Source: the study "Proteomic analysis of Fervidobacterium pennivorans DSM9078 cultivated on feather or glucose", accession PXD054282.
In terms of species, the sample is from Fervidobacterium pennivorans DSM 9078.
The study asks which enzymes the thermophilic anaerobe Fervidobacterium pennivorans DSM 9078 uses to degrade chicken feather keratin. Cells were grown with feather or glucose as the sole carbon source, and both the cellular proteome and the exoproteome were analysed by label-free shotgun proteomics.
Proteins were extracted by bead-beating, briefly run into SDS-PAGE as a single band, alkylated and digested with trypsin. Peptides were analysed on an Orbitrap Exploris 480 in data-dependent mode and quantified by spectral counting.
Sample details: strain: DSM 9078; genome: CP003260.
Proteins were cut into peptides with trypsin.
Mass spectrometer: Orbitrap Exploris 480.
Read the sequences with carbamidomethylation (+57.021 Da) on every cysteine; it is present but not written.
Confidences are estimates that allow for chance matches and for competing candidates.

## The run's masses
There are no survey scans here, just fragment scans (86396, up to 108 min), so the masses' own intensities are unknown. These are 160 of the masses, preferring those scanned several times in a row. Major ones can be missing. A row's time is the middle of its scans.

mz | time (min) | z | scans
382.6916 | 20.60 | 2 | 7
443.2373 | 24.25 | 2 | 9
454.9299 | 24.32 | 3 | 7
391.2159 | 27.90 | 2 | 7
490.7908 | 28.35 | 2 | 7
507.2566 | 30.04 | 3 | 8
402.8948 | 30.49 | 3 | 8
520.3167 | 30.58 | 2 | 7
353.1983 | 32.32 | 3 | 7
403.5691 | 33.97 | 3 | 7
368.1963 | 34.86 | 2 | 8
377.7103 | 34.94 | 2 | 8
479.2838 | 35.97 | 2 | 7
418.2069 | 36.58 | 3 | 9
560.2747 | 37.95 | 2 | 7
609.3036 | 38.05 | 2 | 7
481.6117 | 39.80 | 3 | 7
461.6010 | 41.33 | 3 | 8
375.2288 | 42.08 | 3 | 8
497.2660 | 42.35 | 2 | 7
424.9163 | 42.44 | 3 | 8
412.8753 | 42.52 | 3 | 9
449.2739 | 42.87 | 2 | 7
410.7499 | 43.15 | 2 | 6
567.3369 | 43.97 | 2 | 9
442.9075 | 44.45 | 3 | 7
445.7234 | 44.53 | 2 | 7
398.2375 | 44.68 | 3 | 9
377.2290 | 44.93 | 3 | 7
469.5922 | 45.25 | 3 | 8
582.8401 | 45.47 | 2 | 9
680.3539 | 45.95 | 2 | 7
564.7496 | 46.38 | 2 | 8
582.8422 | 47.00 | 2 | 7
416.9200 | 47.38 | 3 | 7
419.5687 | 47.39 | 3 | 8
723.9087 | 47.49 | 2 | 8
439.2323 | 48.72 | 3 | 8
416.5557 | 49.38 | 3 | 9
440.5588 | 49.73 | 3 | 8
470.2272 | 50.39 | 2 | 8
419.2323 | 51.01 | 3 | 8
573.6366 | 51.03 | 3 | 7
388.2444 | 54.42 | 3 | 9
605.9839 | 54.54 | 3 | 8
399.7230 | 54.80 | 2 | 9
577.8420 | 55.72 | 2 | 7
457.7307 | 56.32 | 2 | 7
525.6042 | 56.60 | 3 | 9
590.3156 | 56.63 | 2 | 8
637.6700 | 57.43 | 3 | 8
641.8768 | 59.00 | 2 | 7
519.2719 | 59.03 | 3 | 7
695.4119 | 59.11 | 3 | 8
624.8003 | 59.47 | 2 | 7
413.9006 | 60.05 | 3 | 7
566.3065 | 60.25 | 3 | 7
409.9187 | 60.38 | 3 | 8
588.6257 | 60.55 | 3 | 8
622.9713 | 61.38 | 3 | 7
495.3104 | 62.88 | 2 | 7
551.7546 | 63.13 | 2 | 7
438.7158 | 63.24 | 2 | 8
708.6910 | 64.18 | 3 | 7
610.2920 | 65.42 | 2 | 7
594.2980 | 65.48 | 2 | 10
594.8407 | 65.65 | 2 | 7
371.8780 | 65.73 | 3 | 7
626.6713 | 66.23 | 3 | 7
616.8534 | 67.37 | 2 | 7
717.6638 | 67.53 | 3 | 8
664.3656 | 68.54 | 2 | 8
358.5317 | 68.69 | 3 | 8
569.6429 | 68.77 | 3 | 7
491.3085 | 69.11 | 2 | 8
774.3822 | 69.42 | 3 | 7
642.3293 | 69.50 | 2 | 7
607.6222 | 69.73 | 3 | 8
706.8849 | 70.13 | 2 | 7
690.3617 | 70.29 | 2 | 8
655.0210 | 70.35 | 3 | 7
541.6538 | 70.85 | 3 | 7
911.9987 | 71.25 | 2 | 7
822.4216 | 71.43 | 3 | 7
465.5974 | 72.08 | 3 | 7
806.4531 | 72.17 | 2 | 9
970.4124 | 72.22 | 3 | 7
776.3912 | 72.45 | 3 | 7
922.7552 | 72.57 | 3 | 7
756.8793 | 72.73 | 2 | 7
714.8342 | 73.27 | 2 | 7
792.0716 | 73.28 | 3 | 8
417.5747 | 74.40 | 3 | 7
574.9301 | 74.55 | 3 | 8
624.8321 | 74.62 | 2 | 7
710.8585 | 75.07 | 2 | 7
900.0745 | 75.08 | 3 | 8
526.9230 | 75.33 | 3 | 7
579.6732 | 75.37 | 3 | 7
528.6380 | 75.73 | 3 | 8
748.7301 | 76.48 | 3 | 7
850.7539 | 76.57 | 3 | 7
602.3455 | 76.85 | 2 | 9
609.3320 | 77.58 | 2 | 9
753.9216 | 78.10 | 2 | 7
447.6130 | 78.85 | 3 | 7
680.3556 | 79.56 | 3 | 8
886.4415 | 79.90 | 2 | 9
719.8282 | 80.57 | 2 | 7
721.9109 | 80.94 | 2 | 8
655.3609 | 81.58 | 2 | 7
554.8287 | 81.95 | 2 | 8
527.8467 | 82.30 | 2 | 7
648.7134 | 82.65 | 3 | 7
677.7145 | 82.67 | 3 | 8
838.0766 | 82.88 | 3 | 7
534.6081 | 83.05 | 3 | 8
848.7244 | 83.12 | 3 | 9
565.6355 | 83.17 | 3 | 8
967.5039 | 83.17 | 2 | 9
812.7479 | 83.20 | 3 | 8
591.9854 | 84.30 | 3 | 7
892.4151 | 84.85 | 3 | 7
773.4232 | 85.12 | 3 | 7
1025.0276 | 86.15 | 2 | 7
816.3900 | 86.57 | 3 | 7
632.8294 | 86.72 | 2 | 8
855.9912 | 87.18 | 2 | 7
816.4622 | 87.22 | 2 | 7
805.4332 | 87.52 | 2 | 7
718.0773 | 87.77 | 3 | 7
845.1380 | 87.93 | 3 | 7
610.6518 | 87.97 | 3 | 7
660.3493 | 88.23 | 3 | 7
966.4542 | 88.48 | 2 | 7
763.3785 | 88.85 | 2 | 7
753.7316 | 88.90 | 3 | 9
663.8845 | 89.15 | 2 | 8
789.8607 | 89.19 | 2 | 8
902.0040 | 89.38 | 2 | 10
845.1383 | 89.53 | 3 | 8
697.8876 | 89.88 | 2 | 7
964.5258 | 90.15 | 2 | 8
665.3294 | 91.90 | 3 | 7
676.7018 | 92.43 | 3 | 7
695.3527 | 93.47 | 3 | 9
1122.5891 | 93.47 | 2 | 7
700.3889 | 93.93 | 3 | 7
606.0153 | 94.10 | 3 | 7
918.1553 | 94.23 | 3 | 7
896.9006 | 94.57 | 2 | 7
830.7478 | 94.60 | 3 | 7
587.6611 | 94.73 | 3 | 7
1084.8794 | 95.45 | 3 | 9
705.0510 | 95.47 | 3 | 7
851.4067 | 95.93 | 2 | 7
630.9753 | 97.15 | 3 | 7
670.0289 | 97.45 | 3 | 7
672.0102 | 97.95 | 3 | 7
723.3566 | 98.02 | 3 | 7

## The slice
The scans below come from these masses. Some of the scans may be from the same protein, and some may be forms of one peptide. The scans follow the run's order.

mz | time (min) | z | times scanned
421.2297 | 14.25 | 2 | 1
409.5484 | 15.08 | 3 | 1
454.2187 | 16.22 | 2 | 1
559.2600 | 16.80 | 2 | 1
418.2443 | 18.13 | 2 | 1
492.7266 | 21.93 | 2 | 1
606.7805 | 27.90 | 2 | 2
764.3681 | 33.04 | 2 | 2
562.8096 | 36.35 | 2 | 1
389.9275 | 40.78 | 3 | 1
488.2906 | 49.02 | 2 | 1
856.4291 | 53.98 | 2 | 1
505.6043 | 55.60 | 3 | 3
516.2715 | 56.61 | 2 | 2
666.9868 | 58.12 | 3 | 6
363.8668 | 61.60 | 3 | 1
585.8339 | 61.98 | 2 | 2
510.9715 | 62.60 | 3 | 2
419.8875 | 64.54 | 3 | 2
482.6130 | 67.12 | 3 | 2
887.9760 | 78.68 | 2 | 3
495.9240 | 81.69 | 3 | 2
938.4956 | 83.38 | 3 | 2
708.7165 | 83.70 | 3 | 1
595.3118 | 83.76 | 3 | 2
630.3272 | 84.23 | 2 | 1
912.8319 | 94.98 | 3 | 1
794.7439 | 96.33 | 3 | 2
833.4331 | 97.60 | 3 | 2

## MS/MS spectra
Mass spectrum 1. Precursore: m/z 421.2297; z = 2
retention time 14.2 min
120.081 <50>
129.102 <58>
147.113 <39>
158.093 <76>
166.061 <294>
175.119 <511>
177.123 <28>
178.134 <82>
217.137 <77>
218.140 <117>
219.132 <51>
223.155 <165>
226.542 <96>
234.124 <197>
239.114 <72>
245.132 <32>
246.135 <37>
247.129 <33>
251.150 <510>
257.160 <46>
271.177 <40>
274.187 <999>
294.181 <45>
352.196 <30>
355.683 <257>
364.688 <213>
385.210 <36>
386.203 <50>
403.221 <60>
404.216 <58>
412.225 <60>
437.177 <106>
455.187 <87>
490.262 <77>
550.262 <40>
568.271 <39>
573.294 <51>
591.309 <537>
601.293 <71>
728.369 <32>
Fragment matches:
158.093 y1-NH3
175.119 y1
223.155 a2
239.114 internal HT
251.150 b2
257.160 y2-NH3
274.187 y2
352.196 b3
355.683 y6-H2O(2+)
364.688 y6(2+)
412.225 precursor-H2O(2+)
455.187 internal HTTD
490.262 y4
550.262 b5-H2O
568.271 b5
573.294 y5-H2O
591.309 y5
728.369 y6
Matches:
1. LHTTDVR (confidence 0.99)

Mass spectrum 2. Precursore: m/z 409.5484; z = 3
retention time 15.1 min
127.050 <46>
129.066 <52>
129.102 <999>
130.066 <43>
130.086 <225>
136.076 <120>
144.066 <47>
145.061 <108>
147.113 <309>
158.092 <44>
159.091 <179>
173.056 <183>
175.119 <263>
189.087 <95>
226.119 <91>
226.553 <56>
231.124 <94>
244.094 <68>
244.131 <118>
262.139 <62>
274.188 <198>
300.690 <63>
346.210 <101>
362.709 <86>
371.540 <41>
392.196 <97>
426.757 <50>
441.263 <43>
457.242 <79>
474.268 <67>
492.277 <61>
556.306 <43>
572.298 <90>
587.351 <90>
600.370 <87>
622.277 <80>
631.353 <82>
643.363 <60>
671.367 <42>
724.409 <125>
Fragment matches:
129.102 y1-H2O
130.086 y1-NH3
145.061 a2
147.113 y1
173.056 b2
244.094 b3
346.210 y4
362.709 y7(2+)
426.757 y8(2+)
457.242 y5-NH3
474.268 y5
492.277 y9(2+)
556.306 y11(2+)
587.351 y6
622.277 b6-H2O
724.409 y7
Matches:
1. DGAMKHIQAGAK (confidence 0.99)

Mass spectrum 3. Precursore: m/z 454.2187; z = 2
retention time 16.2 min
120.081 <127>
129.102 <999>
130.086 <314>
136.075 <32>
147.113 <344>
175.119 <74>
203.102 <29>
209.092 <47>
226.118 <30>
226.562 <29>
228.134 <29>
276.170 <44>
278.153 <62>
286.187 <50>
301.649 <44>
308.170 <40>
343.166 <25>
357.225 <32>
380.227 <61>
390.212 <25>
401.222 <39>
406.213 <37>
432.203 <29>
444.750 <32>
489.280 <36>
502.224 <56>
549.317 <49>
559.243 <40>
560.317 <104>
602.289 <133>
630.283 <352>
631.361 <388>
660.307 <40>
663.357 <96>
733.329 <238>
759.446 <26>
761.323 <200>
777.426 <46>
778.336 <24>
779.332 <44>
Fragment matches:
129.102 y1-H2O
130.086 y1-NH3
147.113 y1
203.102 a2
278.153 y2
406.213 y4
502.224 b4
559.243 b5
602.289 a6
630.283 b6
660.307 y6-NH3
733.329 a7
761.323 b7
Matches:
1. TERDGAMK (confidence 0.95)

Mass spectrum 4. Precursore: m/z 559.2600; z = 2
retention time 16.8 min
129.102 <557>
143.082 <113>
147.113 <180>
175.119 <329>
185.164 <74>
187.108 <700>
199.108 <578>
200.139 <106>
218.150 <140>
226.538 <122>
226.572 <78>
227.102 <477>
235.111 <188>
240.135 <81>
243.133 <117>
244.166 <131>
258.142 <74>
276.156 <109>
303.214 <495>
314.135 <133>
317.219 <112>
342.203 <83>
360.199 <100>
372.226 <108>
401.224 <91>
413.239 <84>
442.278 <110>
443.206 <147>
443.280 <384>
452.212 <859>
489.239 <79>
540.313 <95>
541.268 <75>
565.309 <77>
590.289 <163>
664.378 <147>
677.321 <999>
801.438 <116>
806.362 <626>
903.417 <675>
Fragment matches:
175.119 y1
187.108 a2
199.108 internal PE-CO
227.102 internal PE
314.135 internal PES
360.199 y3
443.206 y8-H2O(2+)
452.212 y8(2+)
489.239 y4
590.289 y5
677.321 y6
806.362 y7
903.417 y8
Matches:
1. DVPESTEANR (confidence 0.99)

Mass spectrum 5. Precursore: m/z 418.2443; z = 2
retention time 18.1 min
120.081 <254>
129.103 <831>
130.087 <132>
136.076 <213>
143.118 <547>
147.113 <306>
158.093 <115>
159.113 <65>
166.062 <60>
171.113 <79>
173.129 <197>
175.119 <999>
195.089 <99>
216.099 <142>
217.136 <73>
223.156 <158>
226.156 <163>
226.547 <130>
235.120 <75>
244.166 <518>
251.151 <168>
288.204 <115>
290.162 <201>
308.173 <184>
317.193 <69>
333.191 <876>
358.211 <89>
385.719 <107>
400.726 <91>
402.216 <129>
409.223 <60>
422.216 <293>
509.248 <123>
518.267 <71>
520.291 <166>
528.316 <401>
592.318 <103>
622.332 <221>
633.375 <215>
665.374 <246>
Fragment matches:
129.103 y1-H2O
130.087 y1-NH3
143.118 a2
147.113 y1
171.113 b2
195.089 internal HG
223.156 internal IH-CO
226.156 y2-H2O
244.166 y2
251.151 internal IH
290.162 b3-H2O
308.173 b3
333.191 y6(2+)
358.211 y3
422.216 internal HGLN
528.316 y5
592.318 b6
665.374 y6
Matches:
1. GIHGLNPK (confidence 0.98)

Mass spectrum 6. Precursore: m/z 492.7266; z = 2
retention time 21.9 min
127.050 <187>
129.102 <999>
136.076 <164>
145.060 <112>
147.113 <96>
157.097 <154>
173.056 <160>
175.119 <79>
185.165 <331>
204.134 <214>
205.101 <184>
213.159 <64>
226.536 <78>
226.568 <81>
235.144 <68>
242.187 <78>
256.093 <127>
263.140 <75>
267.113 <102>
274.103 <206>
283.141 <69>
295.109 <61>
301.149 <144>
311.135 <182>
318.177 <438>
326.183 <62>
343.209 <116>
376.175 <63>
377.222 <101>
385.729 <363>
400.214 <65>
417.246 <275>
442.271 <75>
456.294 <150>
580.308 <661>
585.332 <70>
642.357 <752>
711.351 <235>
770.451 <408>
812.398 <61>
Fragment matches:
129.102 y1-H2O
136.076 immonium Y
145.060 a2
147.113 y1
173.056 b2
204.134 y2
256.093 b3-H2O
274.103 b3
301.149 y3-NH3
318.177 y3
417.246 y4
580.308 y5
711.351 y6
812.398 y7
Matches:
1. GDTMYVNGK (confidence 0.99)

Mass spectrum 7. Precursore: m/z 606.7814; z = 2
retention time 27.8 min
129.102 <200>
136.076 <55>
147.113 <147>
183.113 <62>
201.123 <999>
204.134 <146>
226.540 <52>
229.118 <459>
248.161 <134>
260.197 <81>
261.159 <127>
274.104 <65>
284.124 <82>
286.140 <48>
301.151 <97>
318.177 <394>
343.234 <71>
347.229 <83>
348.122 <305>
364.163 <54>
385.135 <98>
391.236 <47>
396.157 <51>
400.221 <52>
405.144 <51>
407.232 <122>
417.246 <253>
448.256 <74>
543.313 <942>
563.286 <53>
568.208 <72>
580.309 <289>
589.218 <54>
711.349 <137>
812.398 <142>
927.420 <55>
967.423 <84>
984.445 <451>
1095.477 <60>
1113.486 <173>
Against scan 6, the neutral mass is about 228.11 Da heavier. The peaks in common include that scan's y1, y2, y3, y4, y5, y6 and y7.
Fragment matches:
129.102 y1-H2O
136.076 immonium Y
147.113 y1
201.123 a2
204.134 y2
229.118 b2
274.104 internal GDT
286.140 b3
301.151 y3-NH3
318.177 y3
348.122 internal DTM
396.157 internal TMY
400.221 y4-NH3
405.144 internal GDTM
417.246 y4
563.286 y5-NH3
580.309 y5
711.349 y6
812.398 y7
927.420 y8
967.423 y9-NH3
984.445 y9
1095.477 y10-H2O
1113.486 y10
Matches:
1. VEGDTMYVNGK (confidence 0.99)

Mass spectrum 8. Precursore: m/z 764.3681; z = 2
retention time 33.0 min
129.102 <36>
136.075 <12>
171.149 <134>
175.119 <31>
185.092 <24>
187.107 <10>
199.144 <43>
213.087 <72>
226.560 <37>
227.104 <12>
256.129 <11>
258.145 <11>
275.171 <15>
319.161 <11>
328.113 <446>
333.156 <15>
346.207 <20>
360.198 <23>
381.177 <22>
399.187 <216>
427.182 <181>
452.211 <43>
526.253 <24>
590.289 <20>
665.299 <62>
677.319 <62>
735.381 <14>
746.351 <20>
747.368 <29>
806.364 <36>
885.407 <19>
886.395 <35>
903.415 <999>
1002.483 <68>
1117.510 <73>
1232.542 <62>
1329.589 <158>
Compared with scan 4, this peptide measures about 410.22 Da heavier. Shared peaks include scan 4's y1, y3, y5, y6, y7, y8 and y8(2+).
Fragment matches:
171.149 a2
175.119 y1
185.092 internal PD-CO
199.144 b2
213.087 internal PD
227.104 internal PE
328.113 internal PDD
360.198 y3
427.182 internal VPDD
452.211 y8(2+)
526.253 b5
590.289 y5
665.299 y12(2+)
677.319 y6
806.364 y7
885.407 y8-H2O
886.395 y8-NH3
903.415 y8
1002.483 y9
1117.510 y10
1232.542 y11
1329.589 y12
Matches:
1. VVPDDVPESTEANR (confidence 0.99)

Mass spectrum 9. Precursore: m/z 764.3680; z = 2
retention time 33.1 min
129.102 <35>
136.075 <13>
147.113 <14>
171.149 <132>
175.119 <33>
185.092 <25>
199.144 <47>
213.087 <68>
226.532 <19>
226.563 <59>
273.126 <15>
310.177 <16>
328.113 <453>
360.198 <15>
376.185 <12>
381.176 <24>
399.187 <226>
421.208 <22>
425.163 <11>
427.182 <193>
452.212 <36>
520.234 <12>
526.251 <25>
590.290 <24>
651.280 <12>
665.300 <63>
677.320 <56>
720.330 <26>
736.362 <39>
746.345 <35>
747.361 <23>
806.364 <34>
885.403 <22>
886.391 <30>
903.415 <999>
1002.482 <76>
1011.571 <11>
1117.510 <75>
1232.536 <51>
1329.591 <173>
Same precursor as scan 8 and at about the same time. Recurring here: that scan's y7, y8, y8(2+), y9, y10, y11, y12 and y12(2+).
Fragment matches:
171.149 a2
175.119 y1
185.092 internal PD-CO
199.144 b2
213.087 internal PD
328.113 internal PDD
360.198 y3
427.182 internal VPDD
452.212 y8(2+)
526.251 b5
590.290 y5
665.300 y12(2+)
677.320 y6
806.364 y7
885.403 y8-H2O
886.391 y8-NH3
903.415 y8
1002.482 y9
1117.510 y10
1232.536 y11
1329.591 y12
Matches:
1. VVPDDVPESTEANR (confidence 0.99)

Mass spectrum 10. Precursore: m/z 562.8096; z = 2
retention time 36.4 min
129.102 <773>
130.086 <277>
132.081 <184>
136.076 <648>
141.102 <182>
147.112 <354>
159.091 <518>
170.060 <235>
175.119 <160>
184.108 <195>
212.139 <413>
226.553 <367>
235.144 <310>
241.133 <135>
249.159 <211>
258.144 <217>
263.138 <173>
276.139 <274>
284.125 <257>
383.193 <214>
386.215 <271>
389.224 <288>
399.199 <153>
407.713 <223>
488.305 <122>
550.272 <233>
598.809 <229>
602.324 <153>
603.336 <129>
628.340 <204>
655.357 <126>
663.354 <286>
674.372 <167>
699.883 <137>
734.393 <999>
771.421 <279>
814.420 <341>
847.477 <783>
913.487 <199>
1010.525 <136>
Fragment matches:
175.119 y1
212.139 b2-CH4SO
276.139 b2
389.224 b3
550.272 y5
663.354 y6
734.393 y7
847.477 y8
Matches:
1. M[Oxidation]KIAINGFGR picked at isotope +2 (confidence 0.99)

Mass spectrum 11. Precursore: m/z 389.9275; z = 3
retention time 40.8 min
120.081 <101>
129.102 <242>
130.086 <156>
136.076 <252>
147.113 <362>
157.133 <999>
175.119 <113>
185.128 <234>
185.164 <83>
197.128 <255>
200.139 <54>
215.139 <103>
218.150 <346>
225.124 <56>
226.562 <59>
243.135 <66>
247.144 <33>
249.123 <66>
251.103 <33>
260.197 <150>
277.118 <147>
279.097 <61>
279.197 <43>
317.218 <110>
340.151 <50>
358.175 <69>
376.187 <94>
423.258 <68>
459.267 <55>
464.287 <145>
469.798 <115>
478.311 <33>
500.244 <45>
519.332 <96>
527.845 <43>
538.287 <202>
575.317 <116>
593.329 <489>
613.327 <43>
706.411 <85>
Fragment matches:
175.119 y1
185.164 a2
279.197 y4(2+)
469.798 y7-NH3(2+)
478.311 y7(2+)
519.332 y8-NH3(2+)
527.845 y8(2+)
Matches:
1. LVLRELIRR (confidence 0.90)

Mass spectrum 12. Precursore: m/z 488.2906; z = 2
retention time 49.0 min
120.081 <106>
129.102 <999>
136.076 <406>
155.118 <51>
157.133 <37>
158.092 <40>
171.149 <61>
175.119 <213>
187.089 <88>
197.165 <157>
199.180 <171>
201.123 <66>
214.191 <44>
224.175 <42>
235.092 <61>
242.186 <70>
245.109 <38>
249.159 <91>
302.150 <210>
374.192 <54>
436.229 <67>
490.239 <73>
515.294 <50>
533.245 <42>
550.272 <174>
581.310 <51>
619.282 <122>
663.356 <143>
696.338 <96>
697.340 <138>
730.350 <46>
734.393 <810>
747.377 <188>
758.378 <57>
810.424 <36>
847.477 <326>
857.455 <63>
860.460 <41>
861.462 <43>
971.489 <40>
Fragment matches:
120.081 immonium F
158.092 y1-NH3
175.119 y1
214.191 a2
224.175 b2-H2O
242.186 b2
436.229 y4
533.245 y5-NH3
550.272 y5
663.356 y6
734.393 y7
847.477 y8
Matches:
1. KIAINGFGR (confidence 0.99)

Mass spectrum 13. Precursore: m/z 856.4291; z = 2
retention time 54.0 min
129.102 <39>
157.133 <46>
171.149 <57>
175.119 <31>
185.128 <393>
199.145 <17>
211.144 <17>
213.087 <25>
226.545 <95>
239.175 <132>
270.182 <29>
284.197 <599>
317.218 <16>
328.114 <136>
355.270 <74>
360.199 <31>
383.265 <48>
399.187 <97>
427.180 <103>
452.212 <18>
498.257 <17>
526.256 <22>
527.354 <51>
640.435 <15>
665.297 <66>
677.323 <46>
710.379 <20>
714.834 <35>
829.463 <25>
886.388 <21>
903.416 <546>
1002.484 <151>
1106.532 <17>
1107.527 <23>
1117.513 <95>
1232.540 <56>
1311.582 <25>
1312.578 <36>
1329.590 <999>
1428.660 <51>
Relative to scan 8, this peptide measures about 184.12 Da heavier. The peaks in common include scan 8's y6, y8, y8(2+), y9, y10, y11, y12 and y12(2+). Moved by the same mass: scan 8's b2 to 383.265 (b4 here), b5 to 710.379 (b7 here).
Fragment matches:
157.133 a2
171.149 internal VV-CO
175.119 y1
185.128 b2
199.145 internal VV
213.087 internal PD
270.182 internal AVV
284.197 b3
328.114 internal PDD
355.270 a4
360.199 y3
383.265 b4
427.180 internal VPDD
452.212 y8(2+)
665.297 y12(2+)
677.323 y6
710.379 b7
714.834 y13(2+)
886.388 y8-NH3
903.416 y8
1002.484 y9
1117.513 y10
1232.540 y11
1311.582 y12-H2O
1312.578 y12-H2O+i
1329.590 y12
1428.660 y13
Matches:
1. LAVVPDDVPESTEANR (confidence 0.99)

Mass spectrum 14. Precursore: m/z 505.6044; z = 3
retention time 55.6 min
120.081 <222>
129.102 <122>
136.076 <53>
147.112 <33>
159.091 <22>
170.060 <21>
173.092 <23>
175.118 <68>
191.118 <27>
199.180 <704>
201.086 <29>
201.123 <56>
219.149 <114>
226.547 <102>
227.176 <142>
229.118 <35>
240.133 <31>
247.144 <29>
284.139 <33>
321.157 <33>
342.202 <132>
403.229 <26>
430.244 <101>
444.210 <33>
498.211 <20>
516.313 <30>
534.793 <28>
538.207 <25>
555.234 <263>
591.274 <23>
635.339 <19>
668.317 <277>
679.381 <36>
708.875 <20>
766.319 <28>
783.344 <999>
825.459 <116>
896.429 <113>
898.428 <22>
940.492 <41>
Fragment matches:
120.081 immonium F
129.102 y1-H2O
147.112 y1
159.091 immonium W
219.149 a2
247.144 b2
430.244 y3
534.793 y9(2+)
825.459 y7
940.492 y8
Matches:
1. VFAEKDPANLPWK (confidence 0.99)
Probably mixed in: LIDIGCYR, 2+, precursor 505.26. Ions: y1 175.118, b2 227.176, b3 342.202, y3 498.211, y4 555.234, y5 668.317, y6 783.344, y7 896.429

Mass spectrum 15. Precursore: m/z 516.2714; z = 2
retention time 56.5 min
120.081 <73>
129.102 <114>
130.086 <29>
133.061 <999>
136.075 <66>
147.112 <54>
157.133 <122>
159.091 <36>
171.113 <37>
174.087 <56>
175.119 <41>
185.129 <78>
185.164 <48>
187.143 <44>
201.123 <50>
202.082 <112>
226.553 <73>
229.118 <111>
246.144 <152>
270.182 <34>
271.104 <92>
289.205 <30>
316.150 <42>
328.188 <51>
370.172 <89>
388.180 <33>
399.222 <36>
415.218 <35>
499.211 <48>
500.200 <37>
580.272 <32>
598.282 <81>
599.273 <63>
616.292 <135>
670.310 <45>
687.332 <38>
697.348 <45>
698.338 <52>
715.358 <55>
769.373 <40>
Fragment matches:
133.061 y1
157.133 internal AI-CO
171.113 internal VA
174.087 a2
185.129 internal AI
202.082 b2
229.118 y2-NH3
246.144 y2
270.182 internal VVA
271.104 b3-H2O
316.150 internal SVE
328.188 internal VEV
370.172 b4-H2O
388.180 b4
399.222 y4-NH3
415.218 internal SVEV
499.211 b5-H2O
500.200 b5-NH3
598.282 b6-H2O
616.292 b6
697.348 b7-H2O
698.338 b7-NH3
715.358 b7
769.373 b8-NH3
Matches:
1. NSSVEVVAIN (confidence 0.99)

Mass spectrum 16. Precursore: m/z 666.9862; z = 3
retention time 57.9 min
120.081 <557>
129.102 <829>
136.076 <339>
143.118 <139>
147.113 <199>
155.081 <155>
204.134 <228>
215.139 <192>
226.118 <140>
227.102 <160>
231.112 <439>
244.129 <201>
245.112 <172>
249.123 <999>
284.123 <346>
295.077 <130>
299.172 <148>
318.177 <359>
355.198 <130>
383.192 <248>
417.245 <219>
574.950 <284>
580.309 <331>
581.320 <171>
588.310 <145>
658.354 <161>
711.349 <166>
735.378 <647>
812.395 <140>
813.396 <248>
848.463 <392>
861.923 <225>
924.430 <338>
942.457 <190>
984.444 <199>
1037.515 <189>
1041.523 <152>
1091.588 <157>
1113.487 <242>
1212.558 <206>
Compared with scan 7, the neutral mass is about 786.39 Da heavier. Recurring here: that scan's y2, y3, y4, y5, y6, y7, y9 and y10.
Fragment matches:
120.081 immonium F
129.102 y1-H2O
136.076 immonium Y
147.113 y1
155.081 internal PG
204.134 y2
249.123 a2
284.123 internal PGE
318.177 y3
383.192 internal PGEV
417.245 y4
574.950 y16(3+)
580.309 y5
711.349 y6
812.395 y7
813.396 y15(2+)
861.923 y16(2+)
984.444 y9
1113.487 y10
1212.558 y11
Matches:
1. EFPGEVKVEGDTMYVNGK (confidence 0.99)

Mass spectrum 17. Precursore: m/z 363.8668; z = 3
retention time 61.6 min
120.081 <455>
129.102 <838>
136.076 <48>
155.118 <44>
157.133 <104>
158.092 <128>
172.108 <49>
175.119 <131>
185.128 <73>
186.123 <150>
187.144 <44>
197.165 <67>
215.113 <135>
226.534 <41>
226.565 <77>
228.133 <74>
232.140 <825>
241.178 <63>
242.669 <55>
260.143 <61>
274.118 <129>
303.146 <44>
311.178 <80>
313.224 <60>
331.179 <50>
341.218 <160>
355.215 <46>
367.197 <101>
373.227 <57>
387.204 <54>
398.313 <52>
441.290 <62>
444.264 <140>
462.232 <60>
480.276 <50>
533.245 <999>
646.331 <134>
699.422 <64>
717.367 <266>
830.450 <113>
Fragment matches:
120.081 immonium F
157.133 internal IA-CO
158.092 y1-NH3
175.119 y1
185.128 internal IA
215.113 y2-NH3
232.140 y2
260.143 b2
313.224 internal KIA
355.215 b3-H2O
373.227 b3
444.264 b4
533.245 y5
646.331 y6
717.367 y7
830.450 y8
Matches:
1. MKIAIN[Ammonia-loss]GFGR (confidence 0.70)

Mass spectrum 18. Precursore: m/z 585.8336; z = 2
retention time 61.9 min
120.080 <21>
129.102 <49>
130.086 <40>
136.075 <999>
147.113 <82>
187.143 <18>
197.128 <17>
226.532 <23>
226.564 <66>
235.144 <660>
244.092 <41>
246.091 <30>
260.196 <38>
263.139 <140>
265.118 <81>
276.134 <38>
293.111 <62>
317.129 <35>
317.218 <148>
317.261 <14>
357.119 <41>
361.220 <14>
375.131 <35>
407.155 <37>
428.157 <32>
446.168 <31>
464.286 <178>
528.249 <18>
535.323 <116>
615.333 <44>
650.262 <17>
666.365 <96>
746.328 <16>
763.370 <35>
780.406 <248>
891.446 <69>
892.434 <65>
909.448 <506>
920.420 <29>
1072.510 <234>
Fragment matches:
129.102 y1-H2O
130.086 y1-NH3
147.113 y1
187.143 a2
197.128 b2-H2O
260.196 y2
615.333 y5
Matches:
1. LTELVPEELK (confidence 0.90)

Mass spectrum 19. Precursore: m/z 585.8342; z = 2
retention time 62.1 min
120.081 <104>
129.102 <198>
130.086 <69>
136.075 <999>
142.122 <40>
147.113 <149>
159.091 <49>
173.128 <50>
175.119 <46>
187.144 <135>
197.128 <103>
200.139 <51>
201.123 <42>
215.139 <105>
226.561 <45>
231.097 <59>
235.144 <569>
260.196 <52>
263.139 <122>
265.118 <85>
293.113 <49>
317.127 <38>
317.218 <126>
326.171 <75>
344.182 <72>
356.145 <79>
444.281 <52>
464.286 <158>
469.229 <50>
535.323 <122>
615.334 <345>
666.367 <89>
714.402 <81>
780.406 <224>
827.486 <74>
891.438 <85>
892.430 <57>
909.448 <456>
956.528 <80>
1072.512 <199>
Same precursor as scan 18 and at about the same time. The peaks in common include that scan's y1, y2 and y5.
Fragment matches:
129.102 y1-H2O
130.086 y1-NH3
147.113 y1
187.144 a2
197.128 b2-H2O
215.139 b2
260.196 y2
326.171 b3-H2O
344.182 b3
356.145 internal PEE
469.229 internal PEEL
615.334 y5
714.402 y6
827.486 y7
956.528 y8
Matches:
1. LTELVPEELK (confidence 0.99)

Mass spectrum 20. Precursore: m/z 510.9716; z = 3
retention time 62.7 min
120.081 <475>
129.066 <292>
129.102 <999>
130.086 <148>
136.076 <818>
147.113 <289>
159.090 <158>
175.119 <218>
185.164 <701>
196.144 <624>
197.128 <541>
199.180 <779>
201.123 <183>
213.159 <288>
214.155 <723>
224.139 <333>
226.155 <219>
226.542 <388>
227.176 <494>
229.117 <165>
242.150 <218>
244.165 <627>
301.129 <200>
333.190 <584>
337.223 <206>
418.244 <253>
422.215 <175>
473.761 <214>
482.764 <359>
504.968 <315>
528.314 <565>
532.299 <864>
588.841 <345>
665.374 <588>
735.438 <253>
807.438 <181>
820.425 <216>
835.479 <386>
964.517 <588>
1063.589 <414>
Relative to scan 5, the neutral mass is about 695.42 Da heavier. Recurring here: that scan's y1, y2, y5, y6 and y6(2+).
Fragment matches:
129.102 y1-H2O
130.086 y1-NH3
147.113 y1
185.164 internal IV-CO
199.180 internal II-CO
201.123 internal VE-CO
213.159 internal IV
214.155 a2
224.139 b2-H2O
226.155 y2-H2O
227.176 internal II
229.117 internal VE
242.150 b2
244.165 y2
333.190 y6(2+)
337.223 b3-H2O
418.244 y8(2+)
422.215 internal HGLN
473.761 y9-H2O(2+)
482.764 y9(2+)
504.968 precursor-H2O(3+)
528.314 y5
532.299 y10(2+)
588.841 y11(2+)
665.374 y6
735.438 b7-H2O
835.479 y8
964.517 y9
1063.589 y10
Matches:
1. QIIIVEGIHGLNPK (confidence 0.99)

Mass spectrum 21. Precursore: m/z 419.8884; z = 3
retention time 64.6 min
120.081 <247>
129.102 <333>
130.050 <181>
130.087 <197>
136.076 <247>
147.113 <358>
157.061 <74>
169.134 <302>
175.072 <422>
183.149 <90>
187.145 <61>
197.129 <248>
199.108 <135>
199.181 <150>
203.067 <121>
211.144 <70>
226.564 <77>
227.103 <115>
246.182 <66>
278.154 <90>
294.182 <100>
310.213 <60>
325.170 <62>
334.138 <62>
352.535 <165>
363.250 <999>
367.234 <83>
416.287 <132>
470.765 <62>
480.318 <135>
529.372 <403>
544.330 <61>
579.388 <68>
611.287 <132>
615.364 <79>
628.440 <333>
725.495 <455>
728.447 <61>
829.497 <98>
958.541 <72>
Fragment matches:
120.081 immonium F
129.102 y1-H2O
130.087 y1-NH3
147.113 y1
175.072 a2
203.067 b2
294.182 y2
352.535 y9(3+)
470.765 y8-H2O(2+)
544.330 y4
615.364 y5
728.447 y6
829.497 y7
958.541 y8
Matches:
1. DSPETLAHLFK (confidence 0.99)

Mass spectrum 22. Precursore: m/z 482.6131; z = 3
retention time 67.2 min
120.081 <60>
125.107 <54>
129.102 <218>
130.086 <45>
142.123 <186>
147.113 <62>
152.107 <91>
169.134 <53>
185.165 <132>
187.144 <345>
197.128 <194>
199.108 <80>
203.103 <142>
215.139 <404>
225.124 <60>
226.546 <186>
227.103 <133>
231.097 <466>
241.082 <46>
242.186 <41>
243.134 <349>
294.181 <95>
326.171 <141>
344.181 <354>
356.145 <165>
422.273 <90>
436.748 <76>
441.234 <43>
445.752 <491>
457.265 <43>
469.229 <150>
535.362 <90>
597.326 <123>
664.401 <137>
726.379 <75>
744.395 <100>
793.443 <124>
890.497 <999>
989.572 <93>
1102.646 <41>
Against scan 19, the neutral mass is about 275.16 Da heavier. The peaks in common include that scan's b2, b3 and y1. Moved by the same mass: scan 19's y2 to 535.362 (y4 here), y5 to 890.497 (y7 here), y6 to 989.572 (y8 here), y7 to 1102.646 (y9 here).
Fragment matches:
120.081 immonium F
129.102 y1-H2O
130.086 y1-NH3
147.113 y1
187.144 a2
197.128 b2-H2O
199.108 internal PE-CO
203.103 internal TE-CO
215.139 b2
225.124 internal EL-H2O
227.103 internal PE
231.097 internal TE
242.186 internal LK
243.134 internal EL
294.181 y2
326.171 b3-H2O
344.181 b3
356.145 internal PEE
422.273 y3
436.748 y7-H2O(2+)
445.752 y7(2+)
457.265 b4
469.229 internal PEEL
535.362 y4
597.326 internal PEELK
664.401 y5
744.395 internal PEELKF
793.443 y6
890.497 y7
989.572 y8
1102.646 y9
Matches:
1. LTELVPEELKFK (confidence 0.99)

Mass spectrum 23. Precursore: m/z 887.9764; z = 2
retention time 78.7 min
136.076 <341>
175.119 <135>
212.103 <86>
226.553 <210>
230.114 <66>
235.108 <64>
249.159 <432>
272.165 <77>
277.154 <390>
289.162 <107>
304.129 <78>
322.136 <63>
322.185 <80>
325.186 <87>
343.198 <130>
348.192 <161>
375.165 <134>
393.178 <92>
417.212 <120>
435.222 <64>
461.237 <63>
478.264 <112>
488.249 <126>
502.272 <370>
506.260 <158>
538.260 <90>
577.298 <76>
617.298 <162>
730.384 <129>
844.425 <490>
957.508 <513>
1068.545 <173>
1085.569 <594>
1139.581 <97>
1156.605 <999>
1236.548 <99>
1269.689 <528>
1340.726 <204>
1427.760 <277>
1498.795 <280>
Fragment matches:
136.076 immonium Y
175.119 y1
212.103 internal ASA-H2O
230.114 internal ASA
235.108 internal YA
249.159 a2
277.154 b2
289.162 y2
343.198 internal ASAL
348.192 b3
393.178 internal YASA
417.212 b4-H2O
435.222 b4
478.264 a5
488.249 b5-H2O
502.272 y4
506.260 b5
617.298 y5
730.384 y6
844.425 y7
957.508 y8
1068.545 y9-NH3
1085.569 y9
1139.581 y10-NH3
1156.605 y10
1269.689 y11
1340.726 y12
1427.760 y13
1498.795 y14
Matches:
1. IYASALAQLNLDNVNR (confidence 0.99)

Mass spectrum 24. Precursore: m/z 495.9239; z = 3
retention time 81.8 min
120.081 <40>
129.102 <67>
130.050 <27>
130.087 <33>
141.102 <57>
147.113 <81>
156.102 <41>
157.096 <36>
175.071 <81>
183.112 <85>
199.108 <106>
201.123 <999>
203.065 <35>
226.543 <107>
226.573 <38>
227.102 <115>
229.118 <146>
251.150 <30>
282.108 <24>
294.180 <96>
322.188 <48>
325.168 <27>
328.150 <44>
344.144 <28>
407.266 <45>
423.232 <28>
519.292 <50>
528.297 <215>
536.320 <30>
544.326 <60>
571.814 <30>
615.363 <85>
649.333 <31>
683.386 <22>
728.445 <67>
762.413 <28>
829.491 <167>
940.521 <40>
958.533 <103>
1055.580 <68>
Against scan 21, this peptide measures about 228.11 Da heavier. Recurring here: that scan's y1, y2, y4, y5, y6, y7 and y8.
Fragment matches:
120.081 immonium F
129.102 y1-H2O
130.087 y1-NH3
147.113 y1
175.071 internal DS-CO
199.108 internal PE-CO
201.123 a2
203.065 internal DS
227.102 internal PE
229.118 b2
251.150 internal HL
294.180 y2
322.188 internal LAH
328.150 internal PET
344.144 b3
407.266 y3
423.232 internal TLAH
519.292 y9-H2O(2+)
528.297 y9(2+)
544.326 y4
571.814 y10(2+)
615.363 y5
649.333 internal PETLAH
728.445 y6
829.491 y7
940.521 y8-H2O
958.533 y8
1055.580 y9
Matches:
1. DLDSPETLAHLFK (confidence 0.99)

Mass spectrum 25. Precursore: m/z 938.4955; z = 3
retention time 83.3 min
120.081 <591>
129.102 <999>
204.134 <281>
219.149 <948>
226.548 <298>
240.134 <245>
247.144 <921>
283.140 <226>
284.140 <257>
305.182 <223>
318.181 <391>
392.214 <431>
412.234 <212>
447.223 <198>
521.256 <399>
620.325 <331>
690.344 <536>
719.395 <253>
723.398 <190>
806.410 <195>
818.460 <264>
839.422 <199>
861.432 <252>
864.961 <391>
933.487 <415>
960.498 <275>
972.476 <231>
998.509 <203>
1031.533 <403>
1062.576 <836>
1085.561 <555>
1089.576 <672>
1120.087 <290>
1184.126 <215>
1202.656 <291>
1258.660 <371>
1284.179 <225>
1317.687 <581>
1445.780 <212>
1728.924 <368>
Compared with scan 14, the neutral mass is about 1298.67 Da heavier. Shared peaks include that scan's b2. Shifted by that mass, divided by the ion's charge: that scan's y1 to 1445.780 (y14 here), y3 to 1728.924 (y16 here), y9(2+) to 1184.126 (y22(2+) here).
Fragment matches:
120.081 immonium F
129.102 y1-H2O
204.134 y2
219.149 a2
247.144 b2
283.140 internal PAN
284.140 internal PW
305.182 y3
318.181 b3
392.214 y4
412.234 internal PWK
447.223 b4
521.256 y5
620.325 y6
690.344 b6
719.395 y7
723.398 y14(2+)
806.410 b14(2+)
818.460 y8
864.961 y16(2+)
933.487 y9
972.476 b9
998.509 b18(2+)
1062.576 y20(2+)
1085.561 b10
1089.576 y11
1120.087 y21(2+)
1184.126 y22(2+)
1202.656 y12
1284.179 y24(2+)
1317.687 y13
1445.780 y14
1728.924 y16
Matches:
1. VFAEKDPANLPWKDLGVDVVVESTGK (confidence 0.99)
Probably mixed in: LTEYINLAVAQASEEVK, 2+, precursor 939.50. Ions: y8 861.432, y9 960.498, y10 1031.533, y12 1258.660

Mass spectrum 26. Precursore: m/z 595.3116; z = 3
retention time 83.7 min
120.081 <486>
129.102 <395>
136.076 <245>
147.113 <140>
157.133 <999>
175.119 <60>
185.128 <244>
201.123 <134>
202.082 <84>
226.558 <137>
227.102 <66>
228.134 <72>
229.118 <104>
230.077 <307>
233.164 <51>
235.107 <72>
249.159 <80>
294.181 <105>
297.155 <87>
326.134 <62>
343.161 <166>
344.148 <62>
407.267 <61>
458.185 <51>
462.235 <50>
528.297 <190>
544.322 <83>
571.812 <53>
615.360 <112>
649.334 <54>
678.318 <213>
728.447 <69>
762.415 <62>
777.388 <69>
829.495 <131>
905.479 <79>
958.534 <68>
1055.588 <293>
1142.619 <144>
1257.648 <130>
Relative to scan 24, this peptide measures about 298.16 Da heavier. Shared peaks include that scan's y4, y5, y6, y7, y8, y9, y9(2+) and y10(2+).
Fragment matches:
120.081 immonium F
129.102 y1-H2O
147.113 y1
157.133 a2
185.128 b2
201.123 internal DL-CO
202.082 internal ND-CO
227.102 internal PE
228.134 internal IN
229.118 internal DL
230.077 internal ND
294.181 y2
343.161 internal IND
344.148 internal DLD
407.267 y3
458.185 internal NDLD
528.297 y9(2+)
544.322 y4
571.812 y10(2+)
615.360 y5
649.334 internal PETLAH
728.447 y6
829.495 y7
958.534 y8
1055.588 y9
1142.619 y10
1257.648 y11
Matches:
1. AINDLDSPETLAHLFK (confidence 0.99)

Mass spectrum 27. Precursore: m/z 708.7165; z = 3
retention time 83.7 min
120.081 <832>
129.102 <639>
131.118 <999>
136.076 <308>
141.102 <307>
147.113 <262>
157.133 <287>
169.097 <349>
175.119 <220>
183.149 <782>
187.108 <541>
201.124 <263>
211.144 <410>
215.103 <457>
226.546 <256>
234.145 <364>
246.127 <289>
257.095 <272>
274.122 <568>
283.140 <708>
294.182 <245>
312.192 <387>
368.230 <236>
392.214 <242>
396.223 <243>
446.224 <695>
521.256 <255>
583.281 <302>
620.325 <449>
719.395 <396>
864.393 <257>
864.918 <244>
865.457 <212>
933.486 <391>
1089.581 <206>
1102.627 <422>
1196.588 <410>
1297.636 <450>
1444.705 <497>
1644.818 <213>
Against scan 25, this peptide measures about 689.34 Da lighter. Recurring here: scan 25's y4, y5, y6, y7, y9 and y11. Moved by the same mass: that scan's b9 to 283.140 (b3 here), b10 to 396.223 (b4 here).
Fragment matches:
129.102 y1-H2O
141.102 a2
147.113 y1
169.097 b2
187.108 y2-NH3
283.140 b3
368.230 a4
392.214 y4
396.223 b4
521.256 y5
620.325 y6
719.395 y7
933.486 y9
1089.581 y11
Matches:
1. PANLPWKDLGVDVVVESTGK (confidence 0.99)

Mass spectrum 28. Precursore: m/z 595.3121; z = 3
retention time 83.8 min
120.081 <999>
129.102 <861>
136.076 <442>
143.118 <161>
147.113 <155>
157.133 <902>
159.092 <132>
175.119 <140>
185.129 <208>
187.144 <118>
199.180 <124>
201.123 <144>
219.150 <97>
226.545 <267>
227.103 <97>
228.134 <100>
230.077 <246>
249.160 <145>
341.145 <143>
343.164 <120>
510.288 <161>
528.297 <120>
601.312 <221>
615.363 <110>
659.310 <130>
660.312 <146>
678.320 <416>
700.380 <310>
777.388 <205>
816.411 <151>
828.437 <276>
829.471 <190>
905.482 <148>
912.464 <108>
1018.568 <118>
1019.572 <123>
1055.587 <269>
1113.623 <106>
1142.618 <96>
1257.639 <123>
The same precursor as scan 26 and at about the same time. Recurring here: that scan's b2, y1, y5, y9, y9(2+), y10 and y11.
Fragment matches:
120.081 immonium F
129.102 y1-H2O
147.113 y1
157.133 a2
185.129 b2
343.164 internal IND
528.297 y9(2+)
615.363 y5
1055.587 y9
1142.618 y10
1257.639 y11
Matches:
1. AINDLDSPETLAHLFK (confidence 0.90)

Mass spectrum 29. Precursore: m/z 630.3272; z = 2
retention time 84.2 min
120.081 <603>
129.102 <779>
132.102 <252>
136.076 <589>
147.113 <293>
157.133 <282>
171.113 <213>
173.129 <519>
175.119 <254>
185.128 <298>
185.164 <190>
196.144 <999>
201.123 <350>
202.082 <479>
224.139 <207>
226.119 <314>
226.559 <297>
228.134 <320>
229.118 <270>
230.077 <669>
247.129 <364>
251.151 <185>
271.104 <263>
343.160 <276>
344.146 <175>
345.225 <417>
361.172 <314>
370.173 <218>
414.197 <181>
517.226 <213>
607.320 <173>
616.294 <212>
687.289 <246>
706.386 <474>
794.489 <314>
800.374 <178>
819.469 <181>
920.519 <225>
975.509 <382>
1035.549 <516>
Compared with scan 15, the neutral mass is about 228.11 Da heavier. The peaks in common include scan 15's b2 and b6. Moved by the same mass: that scan's y1 to 361.172 (y3 here).
Fragment matches:
132.102 y1
202.082 b2
229.118 y2-H2O
247.129 y2
271.104 b3-H2O
343.160 y3-H2O
344.146 y3-NH3
361.172 y3
370.173 b4-H2O
414.197 internal AIND
517.226 b5
616.294 b6
Matches:
1. NSSVEVVAINDL (confidence 0.99)

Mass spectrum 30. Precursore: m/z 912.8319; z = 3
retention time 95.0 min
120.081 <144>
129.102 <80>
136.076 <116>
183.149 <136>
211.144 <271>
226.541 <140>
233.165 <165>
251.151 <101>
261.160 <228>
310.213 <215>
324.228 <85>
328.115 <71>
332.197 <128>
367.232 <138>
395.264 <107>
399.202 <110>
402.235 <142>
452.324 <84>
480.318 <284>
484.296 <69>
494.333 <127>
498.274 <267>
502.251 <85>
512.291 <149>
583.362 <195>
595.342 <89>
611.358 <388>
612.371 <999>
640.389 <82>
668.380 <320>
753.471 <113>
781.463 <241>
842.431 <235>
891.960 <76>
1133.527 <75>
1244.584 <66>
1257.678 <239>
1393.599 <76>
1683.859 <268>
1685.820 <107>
Fragment matches:
120.081 immonium F
129.102 y1-H2O
233.165 a2
261.160 b2
324.228 internal PLL
328.115 internal PDD
332.197 b3
367.232 internal AVVP
395.264 internal PLLA
494.333 internal PLLAV
842.431 y15(2+)
891.960 y16(2+)
1257.678 y11
1683.859 y15
Matches:
1. IFAEPLLAVVPDDVPESTEANRLLK (confidence 0.60)

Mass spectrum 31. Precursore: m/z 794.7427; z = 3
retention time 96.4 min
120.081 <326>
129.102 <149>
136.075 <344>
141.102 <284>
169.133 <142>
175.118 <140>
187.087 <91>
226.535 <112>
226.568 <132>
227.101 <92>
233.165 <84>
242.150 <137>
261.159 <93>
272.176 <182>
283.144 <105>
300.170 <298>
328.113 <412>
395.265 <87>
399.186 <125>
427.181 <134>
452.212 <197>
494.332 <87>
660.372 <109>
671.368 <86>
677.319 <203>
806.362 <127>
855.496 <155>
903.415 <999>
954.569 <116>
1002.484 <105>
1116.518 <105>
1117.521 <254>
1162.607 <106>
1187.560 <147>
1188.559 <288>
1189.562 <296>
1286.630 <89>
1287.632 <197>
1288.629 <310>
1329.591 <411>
Compared with scan 13, the neutral mass is about 670.36 Da heavier. Shared peaks include that scan's y1, y6, y8, y8(2+), y9 and y12. Moved by the same mass: that scan's b2 to 855.496 (b8 here), b3 to 954.569 (b9 here).
Fragment matches:
120.081 immonium F
175.118 y1
227.101 internal EP
233.165 a2
261.159 b2
328.113 internal PDD
395.265 internal PLLA
427.181 internal VPDD
452.212 y8(2+)
494.332 internal PLLAV
677.319 y6
806.362 y7
855.496 b8
903.415 y8
954.569 b9
1002.484 y9
1329.591 y12
Matches:
1. IFAEPLLAVVPDDVPESTEANR (confidence 0.99)

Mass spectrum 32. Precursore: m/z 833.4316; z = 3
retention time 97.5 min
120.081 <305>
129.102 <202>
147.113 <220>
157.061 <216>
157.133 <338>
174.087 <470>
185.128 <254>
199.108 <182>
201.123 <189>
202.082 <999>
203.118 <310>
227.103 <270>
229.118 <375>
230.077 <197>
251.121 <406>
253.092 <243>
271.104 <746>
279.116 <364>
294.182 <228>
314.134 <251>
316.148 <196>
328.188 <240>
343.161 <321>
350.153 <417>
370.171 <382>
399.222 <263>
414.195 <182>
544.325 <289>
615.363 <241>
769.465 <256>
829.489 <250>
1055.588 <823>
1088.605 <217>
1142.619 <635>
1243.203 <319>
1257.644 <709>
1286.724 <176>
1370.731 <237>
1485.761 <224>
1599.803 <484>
Relative to scan 28, this peptide measures about 714.36 Da heavier. Shared peaks include scan 28's y1, y5, y9, y10 and y11.
Fragment matches:
120.081 immonium F
129.102 y1-H2O
147.113 y1
157.133 internal AI-CO
174.087 a2
185.128 internal AI
199.108 internal PE-CO
201.123 internal VE-CO
202.082 b2
227.103 internal PE
229.118 internal VE
230.077 internal ND
271.104 b3-H2O
294.182 y2
314.134 internal SPE
316.148 internal SVE
328.188 internal VEV
343.161 internal IND
370.171 b4-H2O
399.222 internal EVVA
544.325 y4
615.363 y5
829.489 y7
1055.588 y9
1142.619 y10
1257.644 y11
1370.731 y12
1485.761 y13
1599.803 y14
Matches:
1. NSSVEVVAINDLDSPETLAHLFK (confidence 0.99)

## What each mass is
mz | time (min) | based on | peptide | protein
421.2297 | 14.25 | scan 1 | LHTTDVR | Uridine kinase (H9UAH0)
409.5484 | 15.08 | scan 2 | DGAMKHIQAGAK | Glyceraldehyde-3-phosphate dehydrogenase (H9UA72)
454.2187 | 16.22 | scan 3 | TERDGAMK | Glyceraldehyde-3-phosphate dehydrogenase (H9UA72)
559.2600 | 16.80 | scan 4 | DVPESTEANR | Uridine kinase (H9UAH0)
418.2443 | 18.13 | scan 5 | GIHGLNPK | Uridine kinase (H9UAH0)
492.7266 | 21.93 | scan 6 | GDTMYVNGK | Glyceraldehyde-3-phosphate dehydrogenase (H9UA72)
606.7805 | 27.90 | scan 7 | VEGDTMYVNGK | Glyceraldehyde-3-phosphate dehydrogenase (H9UA72)
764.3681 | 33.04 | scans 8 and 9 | VVPDDVPESTEANR | Uridine kinase (H9UAH0)
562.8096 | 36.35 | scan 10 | M[Oxidation]KIAINGFGR picked at isotope +2 | Glyceraldehyde-3-phosphate dehydrogenase (H9UA72)
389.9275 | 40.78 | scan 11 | LVLRELIRR | Glyceraldehyde-3-phosphate dehydrogenase (H9UA72)
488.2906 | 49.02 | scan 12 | KIAINGFGR | Glyceraldehyde-3-phosphate dehydrogenase (H9UA72)
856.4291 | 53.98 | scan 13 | LAVVPDDVPESTEANR | Uridine kinase (H9UAH0)
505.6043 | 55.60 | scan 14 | VFAEKDPANLPWK | Glyceraldehyde-3-phosphate dehydrogenase (H9UA72)
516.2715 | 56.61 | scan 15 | NSSVEVVAIN | Glyceraldehyde-3-phosphate dehydrogenase (H9UA72)
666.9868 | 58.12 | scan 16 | EFPGEVKVEGDTMYVNGK | Glyceraldehyde-3-phosphate dehydrogenase (H9UA72)
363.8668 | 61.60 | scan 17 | MKIAIN[Ammonia-loss]GFGR (uncertain) | Glyceraldehyde-3-phosphate dehydrogenase (H9UA72), if the peptide is right
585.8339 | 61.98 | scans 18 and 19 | LTELVPEELK | Uridine kinase (H9UAH0)
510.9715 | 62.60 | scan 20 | QIIIVEGIHGLNPK | Uridine kinase (H9UAH0)
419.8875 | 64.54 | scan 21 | DSPETLAHLFK | Glyceraldehyde-3-phosphate dehydrogenase (H9UA72)
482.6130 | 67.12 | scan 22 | LTELVPEELKFK | Uridine kinase (H9UAH0)
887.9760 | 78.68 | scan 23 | IYASALAQLNLDNVNR | Uridine kinase (H9UAH0)
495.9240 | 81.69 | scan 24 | DLDSPETLAHLFK | Glyceraldehyde-3-phosphate dehydrogenase (H9UA72)
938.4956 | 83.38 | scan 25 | VFAEKDPANLPWKDLGVDVVVESTGK | Glyceraldehyde-3-phosphate dehydrogenase (H9UA72)
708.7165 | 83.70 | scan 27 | PANLPWKDLGVDVVVESTGK | Glyceraldehyde-3-phosphate dehydrogenase (H9UA72)
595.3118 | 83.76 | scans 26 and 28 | AINDLDSPETLAHLFK | Glyceraldehyde-3-phosphate dehydrogenase (H9UA72)
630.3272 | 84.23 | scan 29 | NSSVEVVAINDL | Glyceraldehyde-3-phosphate dehydrogenase (H9UA72)
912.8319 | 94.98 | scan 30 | IFAEPLLAVVPDDVPESTEANRLLK (uncertain) | Uridine kinase (H9UAH0), if the peptide is right
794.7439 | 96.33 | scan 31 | IFAEPLLAVVPDDVPESTEANR | Uridine kinase (H9UAH0)
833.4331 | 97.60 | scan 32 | NSSVEVVAINDLDSPETLAHLFK | Glyceraldehyde-3-phosphate dehydrogenase (H9UA72)

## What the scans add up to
- Scans 1, 4, 5, 8, 9, 13, 18, 19, 20, 22, 23 and 31: 10 peptides of Uridine kinase (Ferpe_0373, H9UAH0). These scans cover residues 396-444 and 502-523 of its 557 residues. Scan 30 may belong here too.
- Scans 2, 3, 6, 7, 10, 11, 12, 14, 15, 16, 21, 24, 25, 26, 27, 28, 29 and 32: 17 peptides of Glyceraldehyde-3-phosphate dehydrogenase (Ferpe_0274, H9UA72). These scans cover residues 1-10, 14-45, 52-69, 73-98 and 100-114 of its 332 residues. Scan 17 may belong here too.